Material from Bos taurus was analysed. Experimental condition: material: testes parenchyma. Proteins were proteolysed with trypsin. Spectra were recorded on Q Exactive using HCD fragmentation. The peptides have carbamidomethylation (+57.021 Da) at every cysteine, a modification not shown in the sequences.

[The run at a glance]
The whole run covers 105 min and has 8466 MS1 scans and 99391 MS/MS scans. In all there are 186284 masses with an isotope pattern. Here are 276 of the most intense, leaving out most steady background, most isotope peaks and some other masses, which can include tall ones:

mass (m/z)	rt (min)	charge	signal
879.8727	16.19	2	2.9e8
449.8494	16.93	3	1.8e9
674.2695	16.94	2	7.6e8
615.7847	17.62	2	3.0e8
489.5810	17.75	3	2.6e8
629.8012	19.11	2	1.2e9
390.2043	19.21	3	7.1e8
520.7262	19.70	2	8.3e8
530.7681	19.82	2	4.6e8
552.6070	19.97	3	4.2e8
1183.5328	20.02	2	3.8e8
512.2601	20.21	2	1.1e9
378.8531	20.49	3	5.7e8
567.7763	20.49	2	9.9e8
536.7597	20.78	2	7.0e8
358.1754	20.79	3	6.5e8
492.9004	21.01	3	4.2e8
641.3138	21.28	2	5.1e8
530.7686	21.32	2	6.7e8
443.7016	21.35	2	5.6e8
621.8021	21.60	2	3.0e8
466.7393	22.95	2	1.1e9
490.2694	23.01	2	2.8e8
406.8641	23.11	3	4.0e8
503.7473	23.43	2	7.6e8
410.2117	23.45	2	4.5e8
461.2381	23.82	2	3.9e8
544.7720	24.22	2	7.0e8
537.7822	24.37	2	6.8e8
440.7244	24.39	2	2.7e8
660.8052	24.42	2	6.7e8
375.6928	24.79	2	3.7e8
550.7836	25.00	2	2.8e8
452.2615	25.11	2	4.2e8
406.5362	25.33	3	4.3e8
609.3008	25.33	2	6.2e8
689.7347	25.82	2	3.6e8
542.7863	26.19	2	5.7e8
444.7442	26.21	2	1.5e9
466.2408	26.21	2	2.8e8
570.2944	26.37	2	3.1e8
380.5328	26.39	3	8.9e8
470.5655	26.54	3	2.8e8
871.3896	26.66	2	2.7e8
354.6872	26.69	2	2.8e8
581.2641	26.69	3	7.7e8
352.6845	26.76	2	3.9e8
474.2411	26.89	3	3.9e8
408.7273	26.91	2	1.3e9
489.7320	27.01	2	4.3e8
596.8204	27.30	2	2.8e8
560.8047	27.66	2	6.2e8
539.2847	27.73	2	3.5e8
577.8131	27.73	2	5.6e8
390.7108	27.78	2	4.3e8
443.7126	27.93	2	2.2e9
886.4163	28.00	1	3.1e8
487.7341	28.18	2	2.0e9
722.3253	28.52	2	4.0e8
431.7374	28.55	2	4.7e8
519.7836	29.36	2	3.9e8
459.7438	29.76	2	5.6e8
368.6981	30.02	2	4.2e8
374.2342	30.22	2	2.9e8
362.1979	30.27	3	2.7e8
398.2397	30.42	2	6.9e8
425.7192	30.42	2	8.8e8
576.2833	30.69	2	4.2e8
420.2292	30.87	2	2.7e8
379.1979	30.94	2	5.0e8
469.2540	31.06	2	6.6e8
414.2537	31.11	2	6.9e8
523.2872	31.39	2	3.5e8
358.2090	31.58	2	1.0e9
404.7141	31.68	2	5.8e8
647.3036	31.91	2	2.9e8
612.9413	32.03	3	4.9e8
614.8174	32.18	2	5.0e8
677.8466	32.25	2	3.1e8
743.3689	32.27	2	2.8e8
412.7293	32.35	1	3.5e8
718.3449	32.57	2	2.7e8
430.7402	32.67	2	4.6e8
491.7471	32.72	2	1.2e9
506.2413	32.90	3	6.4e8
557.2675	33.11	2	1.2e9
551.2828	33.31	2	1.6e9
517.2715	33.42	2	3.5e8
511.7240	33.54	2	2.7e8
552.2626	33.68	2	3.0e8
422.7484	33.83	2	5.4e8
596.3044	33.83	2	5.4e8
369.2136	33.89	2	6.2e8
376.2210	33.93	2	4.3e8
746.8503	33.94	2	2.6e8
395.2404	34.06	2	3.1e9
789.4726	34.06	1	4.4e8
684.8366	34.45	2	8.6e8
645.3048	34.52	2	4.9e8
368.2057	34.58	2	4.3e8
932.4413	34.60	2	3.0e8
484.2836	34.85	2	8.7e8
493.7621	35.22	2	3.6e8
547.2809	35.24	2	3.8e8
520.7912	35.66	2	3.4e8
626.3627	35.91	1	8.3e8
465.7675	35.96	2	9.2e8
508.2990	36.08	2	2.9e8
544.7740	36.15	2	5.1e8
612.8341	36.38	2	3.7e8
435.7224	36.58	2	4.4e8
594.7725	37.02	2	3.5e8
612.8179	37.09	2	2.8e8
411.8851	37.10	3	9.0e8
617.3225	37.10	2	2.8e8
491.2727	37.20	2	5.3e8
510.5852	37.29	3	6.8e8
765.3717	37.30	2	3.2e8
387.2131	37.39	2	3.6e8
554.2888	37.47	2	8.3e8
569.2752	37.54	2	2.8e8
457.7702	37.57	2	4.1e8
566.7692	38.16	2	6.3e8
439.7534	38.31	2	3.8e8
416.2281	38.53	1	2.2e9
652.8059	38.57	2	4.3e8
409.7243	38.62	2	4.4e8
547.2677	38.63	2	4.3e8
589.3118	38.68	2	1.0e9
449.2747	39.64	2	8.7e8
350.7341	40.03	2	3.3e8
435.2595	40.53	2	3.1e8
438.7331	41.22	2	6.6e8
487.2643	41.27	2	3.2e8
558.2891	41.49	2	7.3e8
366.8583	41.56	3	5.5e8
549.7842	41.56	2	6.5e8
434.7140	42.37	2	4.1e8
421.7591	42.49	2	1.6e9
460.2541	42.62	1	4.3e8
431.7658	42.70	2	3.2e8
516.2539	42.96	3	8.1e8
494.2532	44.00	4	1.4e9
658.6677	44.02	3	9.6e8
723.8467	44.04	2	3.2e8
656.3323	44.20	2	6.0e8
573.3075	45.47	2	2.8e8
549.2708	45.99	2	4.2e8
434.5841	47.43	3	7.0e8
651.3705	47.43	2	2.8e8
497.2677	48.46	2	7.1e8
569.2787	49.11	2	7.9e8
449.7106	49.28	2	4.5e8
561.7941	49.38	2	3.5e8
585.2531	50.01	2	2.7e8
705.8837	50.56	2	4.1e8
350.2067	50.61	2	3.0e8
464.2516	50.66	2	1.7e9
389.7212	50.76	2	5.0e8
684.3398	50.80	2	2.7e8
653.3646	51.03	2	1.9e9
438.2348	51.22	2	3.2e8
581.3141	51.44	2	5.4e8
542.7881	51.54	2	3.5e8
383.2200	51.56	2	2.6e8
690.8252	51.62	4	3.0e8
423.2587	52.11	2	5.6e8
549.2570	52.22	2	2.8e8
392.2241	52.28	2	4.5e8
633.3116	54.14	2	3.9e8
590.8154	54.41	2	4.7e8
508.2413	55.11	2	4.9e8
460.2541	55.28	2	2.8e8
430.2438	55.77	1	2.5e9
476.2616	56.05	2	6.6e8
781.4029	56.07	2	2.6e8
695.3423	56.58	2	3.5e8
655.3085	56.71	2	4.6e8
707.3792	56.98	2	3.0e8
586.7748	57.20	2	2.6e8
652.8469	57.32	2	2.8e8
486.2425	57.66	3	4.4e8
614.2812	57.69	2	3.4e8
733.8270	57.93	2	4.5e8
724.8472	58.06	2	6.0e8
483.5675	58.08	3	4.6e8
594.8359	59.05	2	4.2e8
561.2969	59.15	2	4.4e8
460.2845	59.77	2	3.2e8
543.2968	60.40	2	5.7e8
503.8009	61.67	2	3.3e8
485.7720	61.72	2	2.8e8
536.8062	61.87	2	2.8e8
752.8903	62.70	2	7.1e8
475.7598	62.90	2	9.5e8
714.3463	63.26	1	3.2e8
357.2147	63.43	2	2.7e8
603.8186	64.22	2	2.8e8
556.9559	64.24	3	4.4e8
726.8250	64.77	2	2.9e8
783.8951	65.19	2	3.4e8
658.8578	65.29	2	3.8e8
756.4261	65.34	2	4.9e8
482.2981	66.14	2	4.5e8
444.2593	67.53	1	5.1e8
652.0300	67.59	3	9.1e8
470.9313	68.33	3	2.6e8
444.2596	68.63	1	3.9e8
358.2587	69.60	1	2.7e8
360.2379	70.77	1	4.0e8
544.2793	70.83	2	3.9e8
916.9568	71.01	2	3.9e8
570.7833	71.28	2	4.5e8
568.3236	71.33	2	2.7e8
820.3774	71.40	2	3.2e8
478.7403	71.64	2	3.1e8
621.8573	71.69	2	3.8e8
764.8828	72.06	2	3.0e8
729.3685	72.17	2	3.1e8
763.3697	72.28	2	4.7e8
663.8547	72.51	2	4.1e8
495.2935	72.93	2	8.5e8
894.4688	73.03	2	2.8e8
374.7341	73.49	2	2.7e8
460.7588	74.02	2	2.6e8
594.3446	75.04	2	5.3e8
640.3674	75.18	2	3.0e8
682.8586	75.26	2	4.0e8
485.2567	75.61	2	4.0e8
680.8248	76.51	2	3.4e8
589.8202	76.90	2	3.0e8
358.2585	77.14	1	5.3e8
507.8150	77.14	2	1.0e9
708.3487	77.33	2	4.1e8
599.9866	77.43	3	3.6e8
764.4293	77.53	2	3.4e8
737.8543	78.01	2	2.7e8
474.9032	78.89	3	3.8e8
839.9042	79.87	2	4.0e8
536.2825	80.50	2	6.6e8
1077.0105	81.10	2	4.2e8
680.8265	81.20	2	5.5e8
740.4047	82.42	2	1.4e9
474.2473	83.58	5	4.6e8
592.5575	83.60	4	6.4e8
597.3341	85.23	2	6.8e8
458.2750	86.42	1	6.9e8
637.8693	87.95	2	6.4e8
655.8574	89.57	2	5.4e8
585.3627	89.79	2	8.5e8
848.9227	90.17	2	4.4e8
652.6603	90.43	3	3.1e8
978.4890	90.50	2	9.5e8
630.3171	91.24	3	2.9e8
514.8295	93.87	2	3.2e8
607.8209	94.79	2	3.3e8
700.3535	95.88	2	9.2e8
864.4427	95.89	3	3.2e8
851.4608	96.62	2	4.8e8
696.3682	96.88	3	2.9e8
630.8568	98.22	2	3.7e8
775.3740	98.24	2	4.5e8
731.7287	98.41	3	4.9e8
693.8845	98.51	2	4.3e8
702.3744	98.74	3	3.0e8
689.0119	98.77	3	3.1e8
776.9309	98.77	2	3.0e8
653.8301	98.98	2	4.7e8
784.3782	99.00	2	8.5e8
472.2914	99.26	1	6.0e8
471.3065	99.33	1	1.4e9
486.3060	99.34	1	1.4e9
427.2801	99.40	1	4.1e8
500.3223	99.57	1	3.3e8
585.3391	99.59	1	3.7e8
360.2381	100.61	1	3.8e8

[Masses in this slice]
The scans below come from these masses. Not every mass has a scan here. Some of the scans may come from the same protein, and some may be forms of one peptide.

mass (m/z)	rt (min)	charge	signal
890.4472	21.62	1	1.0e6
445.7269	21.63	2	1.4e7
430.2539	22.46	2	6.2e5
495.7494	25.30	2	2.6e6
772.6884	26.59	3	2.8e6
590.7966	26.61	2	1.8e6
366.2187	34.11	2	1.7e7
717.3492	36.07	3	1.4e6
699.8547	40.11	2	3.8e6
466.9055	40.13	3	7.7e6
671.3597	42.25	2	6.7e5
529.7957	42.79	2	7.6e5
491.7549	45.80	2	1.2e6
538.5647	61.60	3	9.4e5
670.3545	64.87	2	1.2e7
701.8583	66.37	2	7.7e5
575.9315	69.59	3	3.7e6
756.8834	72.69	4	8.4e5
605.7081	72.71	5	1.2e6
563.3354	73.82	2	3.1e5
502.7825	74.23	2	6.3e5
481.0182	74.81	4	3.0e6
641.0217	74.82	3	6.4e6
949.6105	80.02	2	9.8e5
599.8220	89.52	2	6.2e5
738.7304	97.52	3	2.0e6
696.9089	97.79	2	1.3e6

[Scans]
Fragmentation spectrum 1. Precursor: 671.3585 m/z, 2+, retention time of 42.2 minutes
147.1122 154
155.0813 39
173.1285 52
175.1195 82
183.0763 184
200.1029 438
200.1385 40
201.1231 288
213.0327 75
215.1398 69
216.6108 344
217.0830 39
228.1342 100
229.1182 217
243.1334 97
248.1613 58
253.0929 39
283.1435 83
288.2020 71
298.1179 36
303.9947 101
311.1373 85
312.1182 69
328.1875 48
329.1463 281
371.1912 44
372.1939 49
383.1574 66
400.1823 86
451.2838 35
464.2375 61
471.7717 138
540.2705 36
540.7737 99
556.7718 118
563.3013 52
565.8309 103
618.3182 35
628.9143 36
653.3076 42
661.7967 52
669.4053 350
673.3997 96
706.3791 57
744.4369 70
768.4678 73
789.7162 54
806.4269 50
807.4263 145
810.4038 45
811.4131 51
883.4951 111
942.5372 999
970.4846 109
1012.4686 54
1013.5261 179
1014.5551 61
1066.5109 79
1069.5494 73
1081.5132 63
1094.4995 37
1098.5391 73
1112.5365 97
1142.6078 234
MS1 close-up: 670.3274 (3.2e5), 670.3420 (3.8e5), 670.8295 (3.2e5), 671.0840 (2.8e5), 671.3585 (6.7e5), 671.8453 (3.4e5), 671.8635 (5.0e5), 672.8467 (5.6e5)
Possible identities:
1. AQEAPTASQGLLR	confident, 99%
Ions assigned: y1+ (175.1195), b2-NH3+ (183.0763), b2+ (200.1029), y2+ (288.2020), b3-H2O+ (311.1373), b3-NH3+ (312.1182), b3+ (329.1463), b4-NH3+ (383.1574), b4+ (400.1823), y9++ (471.7717), y11-NH3++ (563.3013), y6+ (673.3997), y7+ (744.4369), y9+ (942.5372), y11+ (1142.6078)

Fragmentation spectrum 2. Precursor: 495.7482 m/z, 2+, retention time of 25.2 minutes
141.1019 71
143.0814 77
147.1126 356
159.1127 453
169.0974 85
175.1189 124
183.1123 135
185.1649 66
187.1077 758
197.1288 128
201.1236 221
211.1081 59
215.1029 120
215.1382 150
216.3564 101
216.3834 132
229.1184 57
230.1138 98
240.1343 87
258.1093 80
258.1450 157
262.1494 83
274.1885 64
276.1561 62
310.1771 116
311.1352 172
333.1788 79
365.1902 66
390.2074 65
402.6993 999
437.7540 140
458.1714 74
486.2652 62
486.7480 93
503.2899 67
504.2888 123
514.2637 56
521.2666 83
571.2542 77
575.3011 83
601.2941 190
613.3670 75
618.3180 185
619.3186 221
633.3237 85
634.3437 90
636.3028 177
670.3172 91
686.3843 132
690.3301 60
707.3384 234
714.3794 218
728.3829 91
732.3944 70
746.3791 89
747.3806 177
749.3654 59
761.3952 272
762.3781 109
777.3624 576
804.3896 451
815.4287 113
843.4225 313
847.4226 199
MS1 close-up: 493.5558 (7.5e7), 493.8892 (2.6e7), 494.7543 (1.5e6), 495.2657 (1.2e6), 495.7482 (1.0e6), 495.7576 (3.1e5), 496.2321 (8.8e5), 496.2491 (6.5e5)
Possible identities:
1. SVPACEISK	fairly confident, 90%
Ions assigned: y1+ (147.1126), a2+ (159.1127), b2-H2O+ (169.0974), b2+ (187.1077), y7++ (402.6993), internal PACE (458.1714), precursor-H2O++ (486.7480), internal PACEI (571.2542), y5+ (636.3028), y6+ (707.3384), y7+ (804.3896)

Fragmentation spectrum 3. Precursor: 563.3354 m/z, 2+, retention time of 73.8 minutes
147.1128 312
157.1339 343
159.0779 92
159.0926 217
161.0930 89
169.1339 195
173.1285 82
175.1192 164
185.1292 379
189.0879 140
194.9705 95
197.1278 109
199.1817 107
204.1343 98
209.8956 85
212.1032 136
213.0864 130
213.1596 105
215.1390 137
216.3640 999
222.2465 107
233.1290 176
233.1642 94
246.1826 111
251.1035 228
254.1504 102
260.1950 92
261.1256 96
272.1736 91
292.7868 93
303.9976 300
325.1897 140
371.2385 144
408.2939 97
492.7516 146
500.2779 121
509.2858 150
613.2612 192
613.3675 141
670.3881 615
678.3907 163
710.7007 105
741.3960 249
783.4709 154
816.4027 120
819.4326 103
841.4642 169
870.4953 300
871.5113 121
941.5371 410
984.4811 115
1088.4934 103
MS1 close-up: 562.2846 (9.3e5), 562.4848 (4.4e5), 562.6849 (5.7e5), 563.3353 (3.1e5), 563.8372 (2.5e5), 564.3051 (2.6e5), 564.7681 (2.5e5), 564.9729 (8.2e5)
Possible identities:
1. ALASLGLEVPR	confident, 99%
Ions assigned: a2+ (157.1339), y1+ (175.1192), b2+ (185.1292), y2+ (272.1736), b4-H2O+ (325.1897), y3+ (371.2385), y4+ (500.2779), y5+ (613.3675), y6+ (670.3881), y7+ (783.4709), y8+ (870.4953), y9+ (941.5371)

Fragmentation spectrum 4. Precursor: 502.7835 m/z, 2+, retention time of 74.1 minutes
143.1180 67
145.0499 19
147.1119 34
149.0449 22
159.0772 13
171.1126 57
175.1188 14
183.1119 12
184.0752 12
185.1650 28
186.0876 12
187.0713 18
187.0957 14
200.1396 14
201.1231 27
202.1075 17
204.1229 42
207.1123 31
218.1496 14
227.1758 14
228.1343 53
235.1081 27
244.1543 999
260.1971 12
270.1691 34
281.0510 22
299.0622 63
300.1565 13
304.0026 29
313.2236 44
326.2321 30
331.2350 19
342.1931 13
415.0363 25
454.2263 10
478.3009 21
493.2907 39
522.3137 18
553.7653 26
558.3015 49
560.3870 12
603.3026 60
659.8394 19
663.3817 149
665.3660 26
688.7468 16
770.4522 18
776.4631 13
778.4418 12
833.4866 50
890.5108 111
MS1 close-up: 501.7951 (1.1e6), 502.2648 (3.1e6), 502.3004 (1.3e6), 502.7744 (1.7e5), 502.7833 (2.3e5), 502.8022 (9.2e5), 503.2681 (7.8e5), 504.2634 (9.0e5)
Possible identities:
1. YALVPWGAK	fairly confident, 90%
Ions assigned: y1+ (147.1119), y2-H2O+ (200.1396), y2-NH3+ (201.1231), a2+ (207.1123), y2+ (218.1496), b2+ (235.1081), y5+ (558.3015), y7+ (770.4522)

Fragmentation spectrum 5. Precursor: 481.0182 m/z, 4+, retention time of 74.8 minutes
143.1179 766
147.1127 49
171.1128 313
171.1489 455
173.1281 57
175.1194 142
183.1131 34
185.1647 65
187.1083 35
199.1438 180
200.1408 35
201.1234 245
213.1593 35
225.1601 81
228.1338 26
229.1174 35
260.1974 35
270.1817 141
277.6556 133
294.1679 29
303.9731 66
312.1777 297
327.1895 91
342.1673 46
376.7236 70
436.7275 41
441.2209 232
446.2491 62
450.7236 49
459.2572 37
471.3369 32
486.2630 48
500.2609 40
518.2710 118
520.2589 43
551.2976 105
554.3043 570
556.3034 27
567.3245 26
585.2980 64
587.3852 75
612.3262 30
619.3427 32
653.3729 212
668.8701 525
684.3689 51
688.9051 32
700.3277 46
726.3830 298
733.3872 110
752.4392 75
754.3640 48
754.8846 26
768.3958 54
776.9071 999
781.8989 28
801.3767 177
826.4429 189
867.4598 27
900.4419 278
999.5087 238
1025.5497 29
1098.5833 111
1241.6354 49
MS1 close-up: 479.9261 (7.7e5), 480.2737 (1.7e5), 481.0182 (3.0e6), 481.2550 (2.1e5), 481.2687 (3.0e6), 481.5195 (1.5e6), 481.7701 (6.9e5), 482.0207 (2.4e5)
Possible identities:
1. GLVVTDLRAEDVVLEHR	confident, 99%
Ions assigned: a2+ (143.1179), b2+ (171.1128), internal VV-CO (171.1489), internal VT-CO (173.1281), y1+ (175.1194), internal VT-H2O (183.1131), internal LV-CO (185.1647), internal VV (199.1438), internal VT (201.1234), internal LV (213.1593), internal DL (229.1174), b3+ (270.1817), y4++ (277.6556), y2-H2O+ (294.1679), y2+ (312.1777), y5++ (327.1895), y6++ (376.7236), y3+ (441.2209), y11+++ (446.2491), internal TDLR (486.2630), y13+++ (518.2710), y14+++ (551.2976), y4+ (554.3043), y10++ (612.3262), y5+ (653.3729), y11++ (668.8701), y12++ (726.3830), y6+ (752.4392), y13-NH3++ (768.3958), y13++ (776.9071), y14++ (826.4429), y7+ (867.4598)

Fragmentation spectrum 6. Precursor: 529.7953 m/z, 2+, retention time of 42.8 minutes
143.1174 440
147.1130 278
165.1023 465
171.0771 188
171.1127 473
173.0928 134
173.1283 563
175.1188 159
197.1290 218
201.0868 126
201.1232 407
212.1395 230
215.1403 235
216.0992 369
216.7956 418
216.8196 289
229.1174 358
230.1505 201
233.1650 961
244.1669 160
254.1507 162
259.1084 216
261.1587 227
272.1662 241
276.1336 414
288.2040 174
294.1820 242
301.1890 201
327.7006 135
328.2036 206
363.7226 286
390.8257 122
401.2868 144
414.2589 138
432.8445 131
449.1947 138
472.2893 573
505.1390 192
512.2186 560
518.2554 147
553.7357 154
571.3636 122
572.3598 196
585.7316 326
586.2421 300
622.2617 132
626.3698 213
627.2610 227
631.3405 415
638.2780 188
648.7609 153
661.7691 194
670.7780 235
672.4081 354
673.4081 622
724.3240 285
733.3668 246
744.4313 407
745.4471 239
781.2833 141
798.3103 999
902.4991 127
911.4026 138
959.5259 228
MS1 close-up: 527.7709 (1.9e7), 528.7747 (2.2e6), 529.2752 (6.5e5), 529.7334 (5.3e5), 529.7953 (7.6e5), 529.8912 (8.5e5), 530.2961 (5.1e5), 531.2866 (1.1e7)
Possible identities:
1. VGSALLDAANK	fairly confident, 90%
Ions assigned: y1+ (147.1130), y2+ (261.1587), y5+ (518.2554), y6+ (631.3405), y7+ (744.4313), y9+ (902.4991), y10+ (959.5259)

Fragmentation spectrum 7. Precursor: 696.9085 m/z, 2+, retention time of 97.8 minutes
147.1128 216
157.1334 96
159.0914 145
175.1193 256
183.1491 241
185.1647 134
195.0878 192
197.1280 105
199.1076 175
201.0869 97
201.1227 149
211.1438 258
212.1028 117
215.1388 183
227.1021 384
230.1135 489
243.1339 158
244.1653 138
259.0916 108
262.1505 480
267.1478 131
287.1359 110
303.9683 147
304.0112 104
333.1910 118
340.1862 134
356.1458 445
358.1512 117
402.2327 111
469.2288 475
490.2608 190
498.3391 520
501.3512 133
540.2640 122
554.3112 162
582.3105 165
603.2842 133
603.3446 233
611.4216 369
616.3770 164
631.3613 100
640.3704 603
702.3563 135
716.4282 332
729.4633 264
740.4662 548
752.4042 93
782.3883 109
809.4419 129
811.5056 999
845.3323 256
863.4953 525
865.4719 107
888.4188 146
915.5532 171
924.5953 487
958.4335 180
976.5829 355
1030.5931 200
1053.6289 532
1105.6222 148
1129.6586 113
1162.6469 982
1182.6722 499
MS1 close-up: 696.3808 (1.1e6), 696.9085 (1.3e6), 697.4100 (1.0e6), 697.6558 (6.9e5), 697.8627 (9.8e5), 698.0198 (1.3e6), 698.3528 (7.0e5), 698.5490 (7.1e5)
Possible identities:
1. LPEELAELPLIR	confident, 99%
Ions assigned: y1+ (175.1193), a2+ (183.1491), b2+ (211.1438), b3+ (340.1862), internal PEE (356.1458), b4+ (469.2288), y4+ (498.3391), internal PEELA (540.2640), b5+ (582.3105), y5+ (611.4216), y11-H2O++ (631.3613), y11++ (640.3704), y6+ (740.4662), b7+ (782.3883), y7+ (811.5056), y8+ (924.5953), y9+ (1053.6289), b10+ (1105.6222), y10+ (1182.6722)
Probable second peptide in the scan: TQGELFLLLDSR [z=2] - b2+ (230.1135), y2+ (262.1505), b3+ (287.1359), y4+ (490.2608), y5+ (603.3446), y6+ (716.4282), y7+ (863.4953), y8+ (976.5829), y10+ (1162.6469)

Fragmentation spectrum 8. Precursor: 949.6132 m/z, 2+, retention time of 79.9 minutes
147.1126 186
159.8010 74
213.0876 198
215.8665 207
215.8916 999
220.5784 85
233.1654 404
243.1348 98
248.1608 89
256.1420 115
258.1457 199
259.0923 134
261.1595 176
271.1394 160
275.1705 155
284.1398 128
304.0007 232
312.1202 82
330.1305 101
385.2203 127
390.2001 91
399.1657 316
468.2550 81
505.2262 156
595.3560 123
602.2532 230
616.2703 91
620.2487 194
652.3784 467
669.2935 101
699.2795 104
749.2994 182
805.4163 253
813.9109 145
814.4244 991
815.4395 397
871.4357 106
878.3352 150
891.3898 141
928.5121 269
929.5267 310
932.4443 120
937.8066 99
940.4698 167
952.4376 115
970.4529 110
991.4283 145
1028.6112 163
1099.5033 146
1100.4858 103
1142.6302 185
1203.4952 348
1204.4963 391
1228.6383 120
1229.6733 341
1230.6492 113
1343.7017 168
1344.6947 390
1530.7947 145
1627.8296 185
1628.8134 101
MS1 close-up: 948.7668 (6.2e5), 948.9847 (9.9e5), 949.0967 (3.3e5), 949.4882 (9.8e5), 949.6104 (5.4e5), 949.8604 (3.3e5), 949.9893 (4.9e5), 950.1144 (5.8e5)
Possible identities: no reliable match
A peptide near this m/z would explain some peaks: VGNPWDSNVLYGPLHTK [z=2] - y1+ (147.1126), y2+ (248.1608), b3+ (271.1394), y3+ (385.2203), y5+ (595.3560), y6+ (652.3784), y7+ (815.4395), y12+ (1343.7017)

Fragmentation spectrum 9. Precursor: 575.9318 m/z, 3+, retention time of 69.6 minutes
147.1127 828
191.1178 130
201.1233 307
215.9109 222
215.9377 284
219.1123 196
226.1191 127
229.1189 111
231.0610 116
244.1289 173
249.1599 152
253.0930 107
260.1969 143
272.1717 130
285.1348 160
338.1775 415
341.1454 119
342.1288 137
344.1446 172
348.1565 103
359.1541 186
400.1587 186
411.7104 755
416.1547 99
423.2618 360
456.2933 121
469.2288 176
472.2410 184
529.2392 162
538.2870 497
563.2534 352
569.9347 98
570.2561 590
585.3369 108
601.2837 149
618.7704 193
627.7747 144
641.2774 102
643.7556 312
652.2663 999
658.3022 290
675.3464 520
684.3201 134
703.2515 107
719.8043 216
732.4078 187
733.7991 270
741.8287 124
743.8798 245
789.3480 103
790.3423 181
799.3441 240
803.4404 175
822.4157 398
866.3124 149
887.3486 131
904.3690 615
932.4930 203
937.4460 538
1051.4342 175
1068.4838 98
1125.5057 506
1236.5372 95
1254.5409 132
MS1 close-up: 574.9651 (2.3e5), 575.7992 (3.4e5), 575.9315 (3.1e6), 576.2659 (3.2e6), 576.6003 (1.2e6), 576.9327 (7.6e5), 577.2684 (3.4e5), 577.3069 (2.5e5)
Possible identities:
1. KDDLEGMDFHDYLK	confident, 99%
Ions assigned: y1+ (147.1127), internal DL-CO (201.1233), b2-H2O+ (226.1191), internal DL (229.1189), internal DD (231.0610), b2+ (244.1289), internal HD (253.0930), y2+ (260.1969), internal FH (285.1348), y5++ (338.1775), b3-H2O+ (341.1454), b3-NH3+ (342.1288), internal DDL (344.1446), b3+ (359.1541), internal DFH (400.1587), y6++ (411.7104), internal HDY (416.1547), y3+ (423.2618), y7++ (469.2288), b4+ (472.2410), internal HDYL (529.2392), y4+ (538.2870), y9++ (563.2534), precursor-H2O+++ (569.9347), precursor-NH3+++ (570.2561), b5+ (601.2837), y10-H2O++ (618.7704), y10++ (627.7747), b6-NH3+ (641.2774), b11-NH3++ (643.7556), b11++ (652.2663), b6+ (658.3022), y5+ (675.3464), y11++ (684.3201), b12++ (733.7991), y12++ (741.8287), b7+ (789.3480), b13++ (790.3423), y13++ (799.3441), y6+ (822.4157), b8-NH3+ (887.3486), b8+ (904.3690), y7+ (937.4460), b9+ (1051.4342), y8+ (1068.4838), y9+ (1125.5057), y10-H2O+ (1236.5372), y10+ (1254.5409)

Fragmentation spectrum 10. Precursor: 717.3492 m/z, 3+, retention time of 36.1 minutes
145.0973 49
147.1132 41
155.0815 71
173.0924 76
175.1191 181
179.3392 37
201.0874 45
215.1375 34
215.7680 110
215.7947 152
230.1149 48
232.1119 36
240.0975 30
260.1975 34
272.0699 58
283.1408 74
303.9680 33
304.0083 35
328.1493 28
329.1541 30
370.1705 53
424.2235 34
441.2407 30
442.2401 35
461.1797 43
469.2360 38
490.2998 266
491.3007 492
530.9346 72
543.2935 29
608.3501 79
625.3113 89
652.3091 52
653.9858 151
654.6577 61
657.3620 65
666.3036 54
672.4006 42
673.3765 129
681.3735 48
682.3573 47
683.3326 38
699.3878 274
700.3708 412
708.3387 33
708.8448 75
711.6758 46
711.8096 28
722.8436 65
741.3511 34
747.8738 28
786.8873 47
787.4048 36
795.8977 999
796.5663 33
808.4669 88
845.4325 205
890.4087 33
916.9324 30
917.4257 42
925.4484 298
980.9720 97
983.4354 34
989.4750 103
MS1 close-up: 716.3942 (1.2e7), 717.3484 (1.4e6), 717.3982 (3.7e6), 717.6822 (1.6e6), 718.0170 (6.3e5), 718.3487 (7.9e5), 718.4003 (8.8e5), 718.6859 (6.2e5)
Possible identities:
1. ATQCVPQEEIRDDNPHLK	fairly confident, 90%
Ions assigned: a2+ (145.0973), y1+ (147.1132), b2-H2O+ (155.0815), b2+ (173.0924), y2+ (260.1975), b3-H2O+ (283.1408), b4+ (461.1797), y5+ (608.3501), precursor-NH3+++ (711.6758), y13-H2O++ (786.8873), y13++ (795.8977), y14++ (845.4325), y15-NH3++ (916.9324), y15-NH3++ isotope (917.4257), y15++ (925.4484), y16-NH3++ (980.9720), y16++ (989.4750)

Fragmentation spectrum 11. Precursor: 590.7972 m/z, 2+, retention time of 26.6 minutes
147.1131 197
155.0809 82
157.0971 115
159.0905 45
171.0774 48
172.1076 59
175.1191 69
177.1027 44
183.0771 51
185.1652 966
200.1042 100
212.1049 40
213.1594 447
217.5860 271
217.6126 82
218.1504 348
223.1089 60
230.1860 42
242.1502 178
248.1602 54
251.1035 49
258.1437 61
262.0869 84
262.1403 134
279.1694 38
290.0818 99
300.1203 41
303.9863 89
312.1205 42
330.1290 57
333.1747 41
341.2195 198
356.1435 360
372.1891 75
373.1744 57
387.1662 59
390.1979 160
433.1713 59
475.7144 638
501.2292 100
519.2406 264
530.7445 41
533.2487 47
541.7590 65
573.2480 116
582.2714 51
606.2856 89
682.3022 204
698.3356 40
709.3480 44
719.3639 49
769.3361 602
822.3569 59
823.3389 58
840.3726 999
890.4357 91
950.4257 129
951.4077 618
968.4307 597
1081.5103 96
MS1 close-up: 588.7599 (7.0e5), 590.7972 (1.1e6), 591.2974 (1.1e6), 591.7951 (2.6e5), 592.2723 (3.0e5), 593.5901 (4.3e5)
Possible identities:
1. VLQASYEQDK	confident, 99%
Ions assigned: y1+ (147.1131), internal QA-CO (172.1076), a2+ (185.1652), internal QA (200.1042), b2+ (213.1594), internal SY-CO (223.1089), internal LQ (242.1502), internal SY (251.1035), y2+ (262.1403), b3+ (341.2195), y3-H2O+ (372.1891), y3-NH3+ (373.1744), y3+ (390.1979), y8-H2O++ (475.7144), y4-H2O+ (501.2292), y4+ (519.2406), y5+ (682.3022), y6+ (769.3361), y7-H2O+ (822.3569), y7-NH3+ (823.3389), y7+ (840.3726), y8-H2O+ (950.4257), y8-NH3+ (951.4077), y8+ (968.4307), y9+ (1081.5103)

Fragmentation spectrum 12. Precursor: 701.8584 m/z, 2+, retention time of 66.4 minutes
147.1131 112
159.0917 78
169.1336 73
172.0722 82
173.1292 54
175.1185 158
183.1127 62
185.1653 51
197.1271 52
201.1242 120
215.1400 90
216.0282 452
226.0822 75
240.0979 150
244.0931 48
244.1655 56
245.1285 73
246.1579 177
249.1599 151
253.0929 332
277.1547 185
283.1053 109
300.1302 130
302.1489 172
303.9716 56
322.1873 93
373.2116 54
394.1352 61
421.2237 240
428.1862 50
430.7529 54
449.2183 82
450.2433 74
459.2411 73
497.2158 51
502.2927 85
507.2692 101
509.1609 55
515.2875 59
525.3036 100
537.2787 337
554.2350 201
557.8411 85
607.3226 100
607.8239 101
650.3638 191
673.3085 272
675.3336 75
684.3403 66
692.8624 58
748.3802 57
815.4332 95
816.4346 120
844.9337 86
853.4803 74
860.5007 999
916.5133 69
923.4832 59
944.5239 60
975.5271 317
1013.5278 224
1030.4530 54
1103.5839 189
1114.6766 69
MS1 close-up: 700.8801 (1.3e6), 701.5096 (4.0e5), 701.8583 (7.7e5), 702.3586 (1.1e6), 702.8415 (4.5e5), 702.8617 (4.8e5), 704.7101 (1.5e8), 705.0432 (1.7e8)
Possible identities:
1. GNQQDPLLSQFR	confident, 99%
Ions assigned: b2+ (172.0722), y1+ (175.1185), b3-NH3+ (283.1053), b3+ (300.1302), y2+ (322.1873), b4+ (428.1862), y7++ (430.7529), y3+ (450.2433), y4+ (537.2787), y10-H2O++ (607.3226), y10-H2O++ isotope (607.8239), y5+ (650.3638), y7+ (860.5007), y8+ (975.5271), y9+ (1103.5839)

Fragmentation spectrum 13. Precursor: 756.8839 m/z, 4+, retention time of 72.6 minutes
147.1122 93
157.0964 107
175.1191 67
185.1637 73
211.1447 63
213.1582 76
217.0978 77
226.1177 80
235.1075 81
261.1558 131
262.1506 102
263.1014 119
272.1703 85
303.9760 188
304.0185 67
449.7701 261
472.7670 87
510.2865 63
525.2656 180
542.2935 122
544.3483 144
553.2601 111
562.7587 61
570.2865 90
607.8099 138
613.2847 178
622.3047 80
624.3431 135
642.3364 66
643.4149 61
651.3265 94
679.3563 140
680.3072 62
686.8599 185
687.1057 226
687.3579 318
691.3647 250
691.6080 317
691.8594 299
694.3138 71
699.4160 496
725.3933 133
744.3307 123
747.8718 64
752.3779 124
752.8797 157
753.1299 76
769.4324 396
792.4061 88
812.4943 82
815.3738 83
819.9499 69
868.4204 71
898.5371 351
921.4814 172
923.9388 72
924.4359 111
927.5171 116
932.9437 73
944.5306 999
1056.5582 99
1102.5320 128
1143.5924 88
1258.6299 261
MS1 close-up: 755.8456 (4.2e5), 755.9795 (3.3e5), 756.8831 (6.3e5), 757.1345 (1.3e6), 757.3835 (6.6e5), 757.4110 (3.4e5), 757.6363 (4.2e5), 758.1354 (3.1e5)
Possible identities:
1. FDPYEHEALFHTPVEGKEPGTVALVNK	fairly confident, 90%
Ions assigned: y1+ (147.1122), a2+ (235.1075), y2+ (261.1558), b2+ (263.1014), y9++ (449.7701), y5+ (544.3483), y6+ (643.4149), b12++ (744.3307), precursor-H2O++++ (752.3779), y15++ (769.4324), y16++ (819.9499), y9+ (898.5371), y25+++ (921.4814)

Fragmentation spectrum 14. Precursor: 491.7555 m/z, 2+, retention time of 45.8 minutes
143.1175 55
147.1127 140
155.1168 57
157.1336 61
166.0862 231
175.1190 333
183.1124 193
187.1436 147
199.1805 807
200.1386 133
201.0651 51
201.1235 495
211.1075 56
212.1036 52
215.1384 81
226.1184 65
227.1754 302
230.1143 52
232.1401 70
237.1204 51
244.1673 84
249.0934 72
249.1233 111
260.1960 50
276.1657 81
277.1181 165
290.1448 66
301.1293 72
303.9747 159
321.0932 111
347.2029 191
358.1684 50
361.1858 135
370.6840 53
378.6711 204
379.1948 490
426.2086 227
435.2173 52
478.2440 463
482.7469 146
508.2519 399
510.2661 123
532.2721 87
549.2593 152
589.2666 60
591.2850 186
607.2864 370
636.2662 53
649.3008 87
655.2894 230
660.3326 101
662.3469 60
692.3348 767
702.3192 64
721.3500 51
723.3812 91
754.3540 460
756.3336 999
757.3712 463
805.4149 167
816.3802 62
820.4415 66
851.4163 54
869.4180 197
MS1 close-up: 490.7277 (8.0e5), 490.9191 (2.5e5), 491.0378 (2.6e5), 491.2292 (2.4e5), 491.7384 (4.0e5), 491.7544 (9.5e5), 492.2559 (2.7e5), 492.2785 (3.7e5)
Possible identities:
1. ILTM[Oxidation]FGER	confident, 99%
Ions assigned: y1+ (175.1190), a2+ (199.1805), b2+ (227.1754), y3+ (361.1858), y6++ (378.6711), y7-H2O++ (426.2086), y7++ (435.2173), precursor-H2O++ (482.7469), y4+ (508.2519), y5-CH4SO+ (591.2850), y5+ (655.2894), y6-CH4SO+ (692.3348), y6+ (756.3336), y7-CH4SO+ (805.4149), y7-H2O+ (851.4163), y7+ (869.4180)
Probable second peptide in the scan: EVFEMATR [z=2] - y2+ (276.1657), y3+ (347.2029), y4+ (478.2440), y5+ (607.2864), b5+ (636.2662), y6+ (754.3540)

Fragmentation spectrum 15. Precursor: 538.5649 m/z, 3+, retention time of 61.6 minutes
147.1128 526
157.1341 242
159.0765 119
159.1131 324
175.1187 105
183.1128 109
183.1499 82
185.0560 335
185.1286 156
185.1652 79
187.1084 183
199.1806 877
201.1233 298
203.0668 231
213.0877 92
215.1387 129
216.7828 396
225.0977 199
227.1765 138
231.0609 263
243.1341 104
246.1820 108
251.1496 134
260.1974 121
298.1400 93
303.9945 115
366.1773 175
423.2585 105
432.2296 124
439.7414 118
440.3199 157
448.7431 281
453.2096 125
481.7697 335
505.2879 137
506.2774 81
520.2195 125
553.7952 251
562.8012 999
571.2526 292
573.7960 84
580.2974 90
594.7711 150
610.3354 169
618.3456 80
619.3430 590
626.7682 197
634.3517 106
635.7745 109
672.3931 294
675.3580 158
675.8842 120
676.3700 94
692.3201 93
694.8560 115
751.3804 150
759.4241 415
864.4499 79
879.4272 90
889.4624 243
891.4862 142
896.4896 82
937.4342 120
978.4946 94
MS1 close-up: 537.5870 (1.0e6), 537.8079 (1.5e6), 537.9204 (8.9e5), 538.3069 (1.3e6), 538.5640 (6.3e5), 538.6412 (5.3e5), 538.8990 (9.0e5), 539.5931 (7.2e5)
Compared with scan 9, this peptide measures about 112.10 Da lighter. The peaks in common include scan 9's y1+, y2+, y3+ and y7+.
Possible identities:
1. DDLEGM[Oxidation]DFHDYLK	confident, 99%
Ions assigned: y1+ (147.1128), a2+ (203.0668), b2+ (231.0609), y2+ (260.1974), y3+ (423.2585), y9++ (571.2526), y10-H2O++ (626.7682), y10++ (635.7745), y11++ (692.3201), y7+ (937.4342)

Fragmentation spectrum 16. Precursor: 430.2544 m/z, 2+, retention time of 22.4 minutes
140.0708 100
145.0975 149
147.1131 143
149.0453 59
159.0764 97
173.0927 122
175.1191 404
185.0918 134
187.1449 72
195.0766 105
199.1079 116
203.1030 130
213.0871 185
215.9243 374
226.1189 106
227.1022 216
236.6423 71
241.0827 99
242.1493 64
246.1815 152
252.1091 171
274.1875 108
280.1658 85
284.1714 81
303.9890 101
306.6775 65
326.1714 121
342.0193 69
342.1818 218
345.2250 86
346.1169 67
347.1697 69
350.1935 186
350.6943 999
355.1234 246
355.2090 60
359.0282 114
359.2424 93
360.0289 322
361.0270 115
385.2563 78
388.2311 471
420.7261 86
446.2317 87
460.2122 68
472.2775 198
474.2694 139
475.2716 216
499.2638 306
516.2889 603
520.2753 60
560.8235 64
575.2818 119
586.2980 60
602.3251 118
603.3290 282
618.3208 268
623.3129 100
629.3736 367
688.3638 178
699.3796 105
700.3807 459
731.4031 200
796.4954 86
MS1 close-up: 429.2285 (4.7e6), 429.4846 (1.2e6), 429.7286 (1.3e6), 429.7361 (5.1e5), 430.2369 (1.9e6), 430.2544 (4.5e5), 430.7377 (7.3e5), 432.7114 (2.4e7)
Possible identities:
1. SLALSAAAR	tentative, 55%
2. KLTGDLGR	doubtful, 10%
Ions assigned (first sequence): y1+ (175.1191), y4+ (388.2311), b5+ (472.2775), y5+ (475.2716)

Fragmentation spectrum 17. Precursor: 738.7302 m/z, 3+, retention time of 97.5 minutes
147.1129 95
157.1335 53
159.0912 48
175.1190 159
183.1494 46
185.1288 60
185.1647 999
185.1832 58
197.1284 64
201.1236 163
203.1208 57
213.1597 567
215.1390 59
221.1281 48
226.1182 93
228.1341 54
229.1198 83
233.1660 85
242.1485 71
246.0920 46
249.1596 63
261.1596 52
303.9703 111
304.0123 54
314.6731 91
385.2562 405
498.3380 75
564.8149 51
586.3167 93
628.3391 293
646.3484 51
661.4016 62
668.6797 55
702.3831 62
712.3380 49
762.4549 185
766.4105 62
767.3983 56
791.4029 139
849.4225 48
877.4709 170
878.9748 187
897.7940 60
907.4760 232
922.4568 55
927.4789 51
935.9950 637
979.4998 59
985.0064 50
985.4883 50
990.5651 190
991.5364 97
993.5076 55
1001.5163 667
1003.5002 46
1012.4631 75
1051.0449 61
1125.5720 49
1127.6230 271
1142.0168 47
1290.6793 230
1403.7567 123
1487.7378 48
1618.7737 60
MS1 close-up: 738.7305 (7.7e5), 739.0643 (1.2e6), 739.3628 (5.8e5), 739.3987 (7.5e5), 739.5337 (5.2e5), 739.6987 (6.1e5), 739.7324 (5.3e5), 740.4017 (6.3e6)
Possible identities:
1. LVMGGPQQLYHLDTYIPLR	confident, 99%
Ions assigned: y1+ (175.1190), a2+ (185.1647), internal LD-CO (201.1236), b2+ (213.1597), internal PQ (226.1182), internal LD (229.1198), internal QL (242.1485), internal MGG (246.0920), y3+ (385.2562), y4+ (498.3380), y5+ (661.4016), y11++ (702.3831), y6+ (762.4549), y12++ (766.4105), y7+ (877.4709), y14++ (878.9748), y15++ (907.4760), y16-NH3++ (927.4789), y16++ (935.9950), y8+ (990.5651), y17++ (1001.5163), y18++ (1051.0449), y9+ (1127.6230), y10+ (1290.6793), y11+ (1403.7567)

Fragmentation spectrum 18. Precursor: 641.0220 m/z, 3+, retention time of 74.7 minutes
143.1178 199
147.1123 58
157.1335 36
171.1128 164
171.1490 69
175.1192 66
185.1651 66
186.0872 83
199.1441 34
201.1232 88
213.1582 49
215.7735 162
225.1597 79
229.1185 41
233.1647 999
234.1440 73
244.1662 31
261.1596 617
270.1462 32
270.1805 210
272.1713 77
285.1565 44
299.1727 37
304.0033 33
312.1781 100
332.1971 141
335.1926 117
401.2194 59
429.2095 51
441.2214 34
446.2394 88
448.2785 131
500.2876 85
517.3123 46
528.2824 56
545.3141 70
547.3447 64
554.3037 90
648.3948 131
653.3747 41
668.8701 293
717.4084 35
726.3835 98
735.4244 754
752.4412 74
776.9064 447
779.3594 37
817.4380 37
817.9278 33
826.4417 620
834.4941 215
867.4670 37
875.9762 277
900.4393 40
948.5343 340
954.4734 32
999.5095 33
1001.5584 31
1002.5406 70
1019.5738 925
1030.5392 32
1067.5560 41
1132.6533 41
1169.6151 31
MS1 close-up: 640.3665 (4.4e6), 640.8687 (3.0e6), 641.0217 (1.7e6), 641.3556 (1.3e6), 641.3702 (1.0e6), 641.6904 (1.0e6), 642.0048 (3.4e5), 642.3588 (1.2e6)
Same neutral mass as scan 5, in a different charge state and at about the same time. Recurring here: scan 5's y4+, y5+, y6+, y7+, y11++, y12++, y13++ and y14++.
Possible identities:
1. GLVVTDLRAEDVVLEHR	confident, 99%
Ions assigned: a2+ (143.1178), b2+ (171.1128), y1+ (175.1192), b3+ (270.1805), y2+ (312.1781), y3+ (441.2214), y4+ (554.3037), y5+ (653.3747), y11++ (668.8701), y12++ (726.3835), y6+ (752.4412), y13++ (776.9064), y14-H2O++ (817.4380), y14-NH3++ (817.9278), y14++ (826.4417), y7+ (867.4670), y15++ (875.9762), y9+ (1067.5560), b11+ (1169.6151)
Probable second peptide in the scan: FLANVSTVLTSK [z=2] - y1+ (147.1123), y2+ (234.1440), b2+ (261.1596), b3+ (332.1971), y3+ (335.1926), b4+ (446.2394), y4+ (448.2785), y5+ (547.3447), y6+ (648.3948), y7+ (735.4244), y8+ (834.4941), y9+ (948.5343), y10+ (1019.5738), y11+ (1132.6533)

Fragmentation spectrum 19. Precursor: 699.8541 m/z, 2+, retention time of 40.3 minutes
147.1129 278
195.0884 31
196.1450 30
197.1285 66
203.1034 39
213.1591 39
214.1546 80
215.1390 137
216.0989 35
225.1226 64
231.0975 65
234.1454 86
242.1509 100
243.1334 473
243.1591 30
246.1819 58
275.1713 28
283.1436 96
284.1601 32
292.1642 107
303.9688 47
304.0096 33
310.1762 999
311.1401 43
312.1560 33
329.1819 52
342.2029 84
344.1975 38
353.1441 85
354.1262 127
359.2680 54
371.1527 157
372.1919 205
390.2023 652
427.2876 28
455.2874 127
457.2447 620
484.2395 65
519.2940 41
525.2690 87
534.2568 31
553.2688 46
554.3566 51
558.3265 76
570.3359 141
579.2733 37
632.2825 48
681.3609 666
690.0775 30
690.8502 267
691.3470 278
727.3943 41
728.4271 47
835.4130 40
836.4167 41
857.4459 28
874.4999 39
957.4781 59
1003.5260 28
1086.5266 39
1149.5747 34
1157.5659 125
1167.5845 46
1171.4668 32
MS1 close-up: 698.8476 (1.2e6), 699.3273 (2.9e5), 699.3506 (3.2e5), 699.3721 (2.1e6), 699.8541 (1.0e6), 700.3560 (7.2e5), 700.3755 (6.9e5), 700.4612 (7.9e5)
Possible identities:
1. QLAETEAHWVSK	confident, 99%
Ions assigned: y1+ (147.1129), a2+ (214.1546), b2-NH3+ (225.1226), y2+ (234.1454), b2+ (242.1509), y4+ (519.2940), b5-H2O+ (525.2690), precursor-H2O++ (690.8502), precursor-NH3++ (691.3470), y6+ (727.3943), y8+ (957.4781), y9+ (1086.5266), y10+ (1157.5659)

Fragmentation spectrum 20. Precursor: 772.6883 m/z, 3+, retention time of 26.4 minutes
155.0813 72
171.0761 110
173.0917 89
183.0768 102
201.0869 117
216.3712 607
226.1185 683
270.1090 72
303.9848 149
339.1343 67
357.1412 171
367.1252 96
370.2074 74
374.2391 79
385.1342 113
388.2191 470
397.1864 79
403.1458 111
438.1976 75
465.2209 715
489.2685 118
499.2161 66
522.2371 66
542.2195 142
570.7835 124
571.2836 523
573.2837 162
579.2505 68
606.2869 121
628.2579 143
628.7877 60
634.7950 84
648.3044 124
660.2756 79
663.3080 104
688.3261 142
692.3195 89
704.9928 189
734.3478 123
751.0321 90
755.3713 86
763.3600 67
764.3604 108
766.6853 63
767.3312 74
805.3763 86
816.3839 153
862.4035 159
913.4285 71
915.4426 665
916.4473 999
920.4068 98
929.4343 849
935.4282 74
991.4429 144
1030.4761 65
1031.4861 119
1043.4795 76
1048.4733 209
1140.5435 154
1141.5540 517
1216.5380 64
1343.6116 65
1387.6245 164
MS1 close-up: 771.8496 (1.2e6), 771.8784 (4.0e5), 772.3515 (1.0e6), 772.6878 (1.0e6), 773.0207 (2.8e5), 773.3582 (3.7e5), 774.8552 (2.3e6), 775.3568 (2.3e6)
Possible identities: unknown
A peptide near this m/z would explain some peaks: EASDPQPEEADGGLK [z=2] - b2+ (201.0869), y4+ (374.2391), b4+ (403.1458), y5+ (489.2685), b6+ (628.2579), y9+ (915.4426)

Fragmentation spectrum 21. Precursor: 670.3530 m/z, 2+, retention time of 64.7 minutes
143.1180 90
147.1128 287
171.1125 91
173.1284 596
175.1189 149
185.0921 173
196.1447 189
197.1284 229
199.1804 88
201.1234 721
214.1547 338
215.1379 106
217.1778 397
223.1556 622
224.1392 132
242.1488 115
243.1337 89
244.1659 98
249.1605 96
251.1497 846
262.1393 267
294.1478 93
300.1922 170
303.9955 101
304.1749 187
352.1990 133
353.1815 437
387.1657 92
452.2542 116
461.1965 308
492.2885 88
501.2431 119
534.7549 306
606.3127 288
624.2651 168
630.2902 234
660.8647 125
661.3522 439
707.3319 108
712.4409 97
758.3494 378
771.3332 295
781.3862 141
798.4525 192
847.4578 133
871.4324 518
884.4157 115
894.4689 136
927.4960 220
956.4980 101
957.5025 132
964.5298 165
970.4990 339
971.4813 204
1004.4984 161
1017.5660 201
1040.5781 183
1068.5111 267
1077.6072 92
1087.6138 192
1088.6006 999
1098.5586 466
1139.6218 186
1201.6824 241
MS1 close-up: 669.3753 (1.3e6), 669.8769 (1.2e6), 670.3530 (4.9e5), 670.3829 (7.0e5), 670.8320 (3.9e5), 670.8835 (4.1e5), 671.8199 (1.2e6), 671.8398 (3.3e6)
Possible identities:
1. QIQVLQEYYR	confident, 99%
Ions assigned: y1+ (175.1189), a2+ (214.1547), b2-H2O+ (224.1392), b2+ (242.1488), b3-H2O+ (352.1990), b3-NH3+ (353.1815), b4-NH3+ (452.2542), y3+ (501.2431), y9++ (606.3127), y4+ (630.2902), precursor-H2O++ (661.3522), y5+ (758.3494), y6+ (871.4324), y7+ (970.4990), y8+ (1098.5586)

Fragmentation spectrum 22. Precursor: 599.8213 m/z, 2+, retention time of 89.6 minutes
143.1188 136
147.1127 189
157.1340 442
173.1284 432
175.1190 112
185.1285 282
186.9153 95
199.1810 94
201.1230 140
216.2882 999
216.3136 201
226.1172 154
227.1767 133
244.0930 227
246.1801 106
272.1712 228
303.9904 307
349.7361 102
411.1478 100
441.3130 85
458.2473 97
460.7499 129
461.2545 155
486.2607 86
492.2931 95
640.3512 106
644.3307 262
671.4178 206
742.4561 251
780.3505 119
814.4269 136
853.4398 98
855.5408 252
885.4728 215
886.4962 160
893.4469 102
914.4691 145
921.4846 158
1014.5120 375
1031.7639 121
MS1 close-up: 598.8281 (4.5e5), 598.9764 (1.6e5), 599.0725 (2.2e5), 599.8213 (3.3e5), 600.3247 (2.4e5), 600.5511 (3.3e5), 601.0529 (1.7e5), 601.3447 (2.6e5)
Possible identities:
1. AIEAGIWWPR	confident, 99%
Ions assigned: a2+ (157.1340), y1+ (175.1190), b2+ (185.1285), y2+ (272.1712), y3+ (458.2473), y4+ (644.3307), y6+ (814.4269), y7+ (885.4728), y8+ (1014.5120)

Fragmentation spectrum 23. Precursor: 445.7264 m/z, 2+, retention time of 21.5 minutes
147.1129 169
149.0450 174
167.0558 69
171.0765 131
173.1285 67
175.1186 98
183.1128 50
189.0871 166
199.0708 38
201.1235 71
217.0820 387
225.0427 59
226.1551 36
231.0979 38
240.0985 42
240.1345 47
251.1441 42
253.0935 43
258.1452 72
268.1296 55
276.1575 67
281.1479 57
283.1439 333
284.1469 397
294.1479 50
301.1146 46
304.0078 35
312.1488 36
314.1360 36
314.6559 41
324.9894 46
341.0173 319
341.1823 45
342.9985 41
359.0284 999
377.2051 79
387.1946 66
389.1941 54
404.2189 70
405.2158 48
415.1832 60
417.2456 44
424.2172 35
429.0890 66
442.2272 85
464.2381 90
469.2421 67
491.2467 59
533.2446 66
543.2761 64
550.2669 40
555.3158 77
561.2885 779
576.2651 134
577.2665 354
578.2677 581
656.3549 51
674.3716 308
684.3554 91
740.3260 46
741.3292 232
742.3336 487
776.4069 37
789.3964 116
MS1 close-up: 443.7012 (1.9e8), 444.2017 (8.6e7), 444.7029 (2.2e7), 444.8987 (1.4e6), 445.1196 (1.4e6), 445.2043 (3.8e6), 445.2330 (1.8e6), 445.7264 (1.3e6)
Possible identities:
1. TDLPSTEK	confident, 99%
Ions assigned: y1+ (147.1129), a2+ (189.0871), b2-H2O+ (199.0708), b2+ (217.0820), y2-H2O+ (258.1452), y2+ (276.1575), y5++ (281.1479), y3+ (377.2051), internal PSTE (415.1832), y4+ (464.2381), y5-H2O+ (543.2761), y5+ (561.2885), y6-H2O+ (656.3549), y6+ (674.3716), y7+ (789.3964)

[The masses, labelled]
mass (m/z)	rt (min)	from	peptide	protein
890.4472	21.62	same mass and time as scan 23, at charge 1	TDLPSTEK	GRPEL1
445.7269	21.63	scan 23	TDLPSTEK	GRPEL1
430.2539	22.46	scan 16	SLALSAAAR (uncertain)	-
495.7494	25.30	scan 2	SVPACEISK	MRPS31
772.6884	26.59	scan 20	unknown	-
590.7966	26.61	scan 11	VLQASYEQDK	CCDC69
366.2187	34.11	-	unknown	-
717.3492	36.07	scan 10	ATQCVPQEEIRDDNPHLK	GRPEL1
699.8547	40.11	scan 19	QLAETEAHWVSK	AIG1-type G domain-containing protein (A0A3Q1MAF9)
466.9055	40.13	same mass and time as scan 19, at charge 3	QLAETEAHWVSK	AIG1-type G domain-containing protein (A0A3Q1MAF9)
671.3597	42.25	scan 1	AQEAPTASQGLLR	TBC1D9B
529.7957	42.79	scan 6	VGSALLDAANK	CELSR2
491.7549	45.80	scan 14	ILTM[Oxidation]FGER	AIG1-type G domain-containing protein (A0A3Q1MAF9)
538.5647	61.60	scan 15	DDLEGM[Oxidation]DFHDYLK	AIG1-type G domain-containing protein (A0A3Q1MAF9)
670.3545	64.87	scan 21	QIQVLQEYYR	AIG1-type G domain-containing protein (A0A3Q1MAF9)
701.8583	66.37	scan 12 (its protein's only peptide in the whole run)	GNQQDPLLSQFR	GEMIN4 (rests on one peptide)
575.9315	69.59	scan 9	KDDLEGMDFHDYLK	AIG1-type G domain-containing protein (A0A3Q1MAF9)
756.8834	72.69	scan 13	FDPYEHEALFHTPVEGKEPGTVALVNK	GRPEL1
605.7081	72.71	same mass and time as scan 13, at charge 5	FDPYEHEALFHTPVEGKEPGTVALVNK	GRPEL1
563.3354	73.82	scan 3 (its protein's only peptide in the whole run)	ALASLGLEVPR	AFG2B (rests on one peptide)
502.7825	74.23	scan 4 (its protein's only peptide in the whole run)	YALVPWGAK	Uncharacterized protein (A0A3Q1MF29) (rests on one peptide)
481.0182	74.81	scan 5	GLVVTDLRAEDVVLEHR	CHID1
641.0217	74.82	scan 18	GLVVTDLRAEDVVLEHR	CHID1
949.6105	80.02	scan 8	unknown	-
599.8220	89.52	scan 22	AIEAGIWWPR	CELSR2
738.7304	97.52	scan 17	LVMGGPQQLYHLDTYIPLR	PIH1D1
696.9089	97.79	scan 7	LPEELAELPLIR	LRCH3

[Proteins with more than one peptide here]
- Scans 6 and 22: 2 peptides of Cadherin EGF LAG seven-pass G-type receptor 2 (CELSR2, G3MXZ5). These scans cover residues 1976-1985 and 2108-2118 of its 3013 residues.
- Scans 9, 14, 15, 19 and 21: 5 peptides of AIG1-type G domain-containing protein (LOC768255, A0A3Q1MAF9). These scans cover residues 129-136, 148-161, 228-237 and 274-285 of its 316 residues.
- Scans 10, 13 and 23: 3 peptides of GrpE protein homolog 1, mitochondrial (GRPEL1, Q3SZC1). These scans cover residues 51-58, 121-138 and 170-196 of its 217 residues.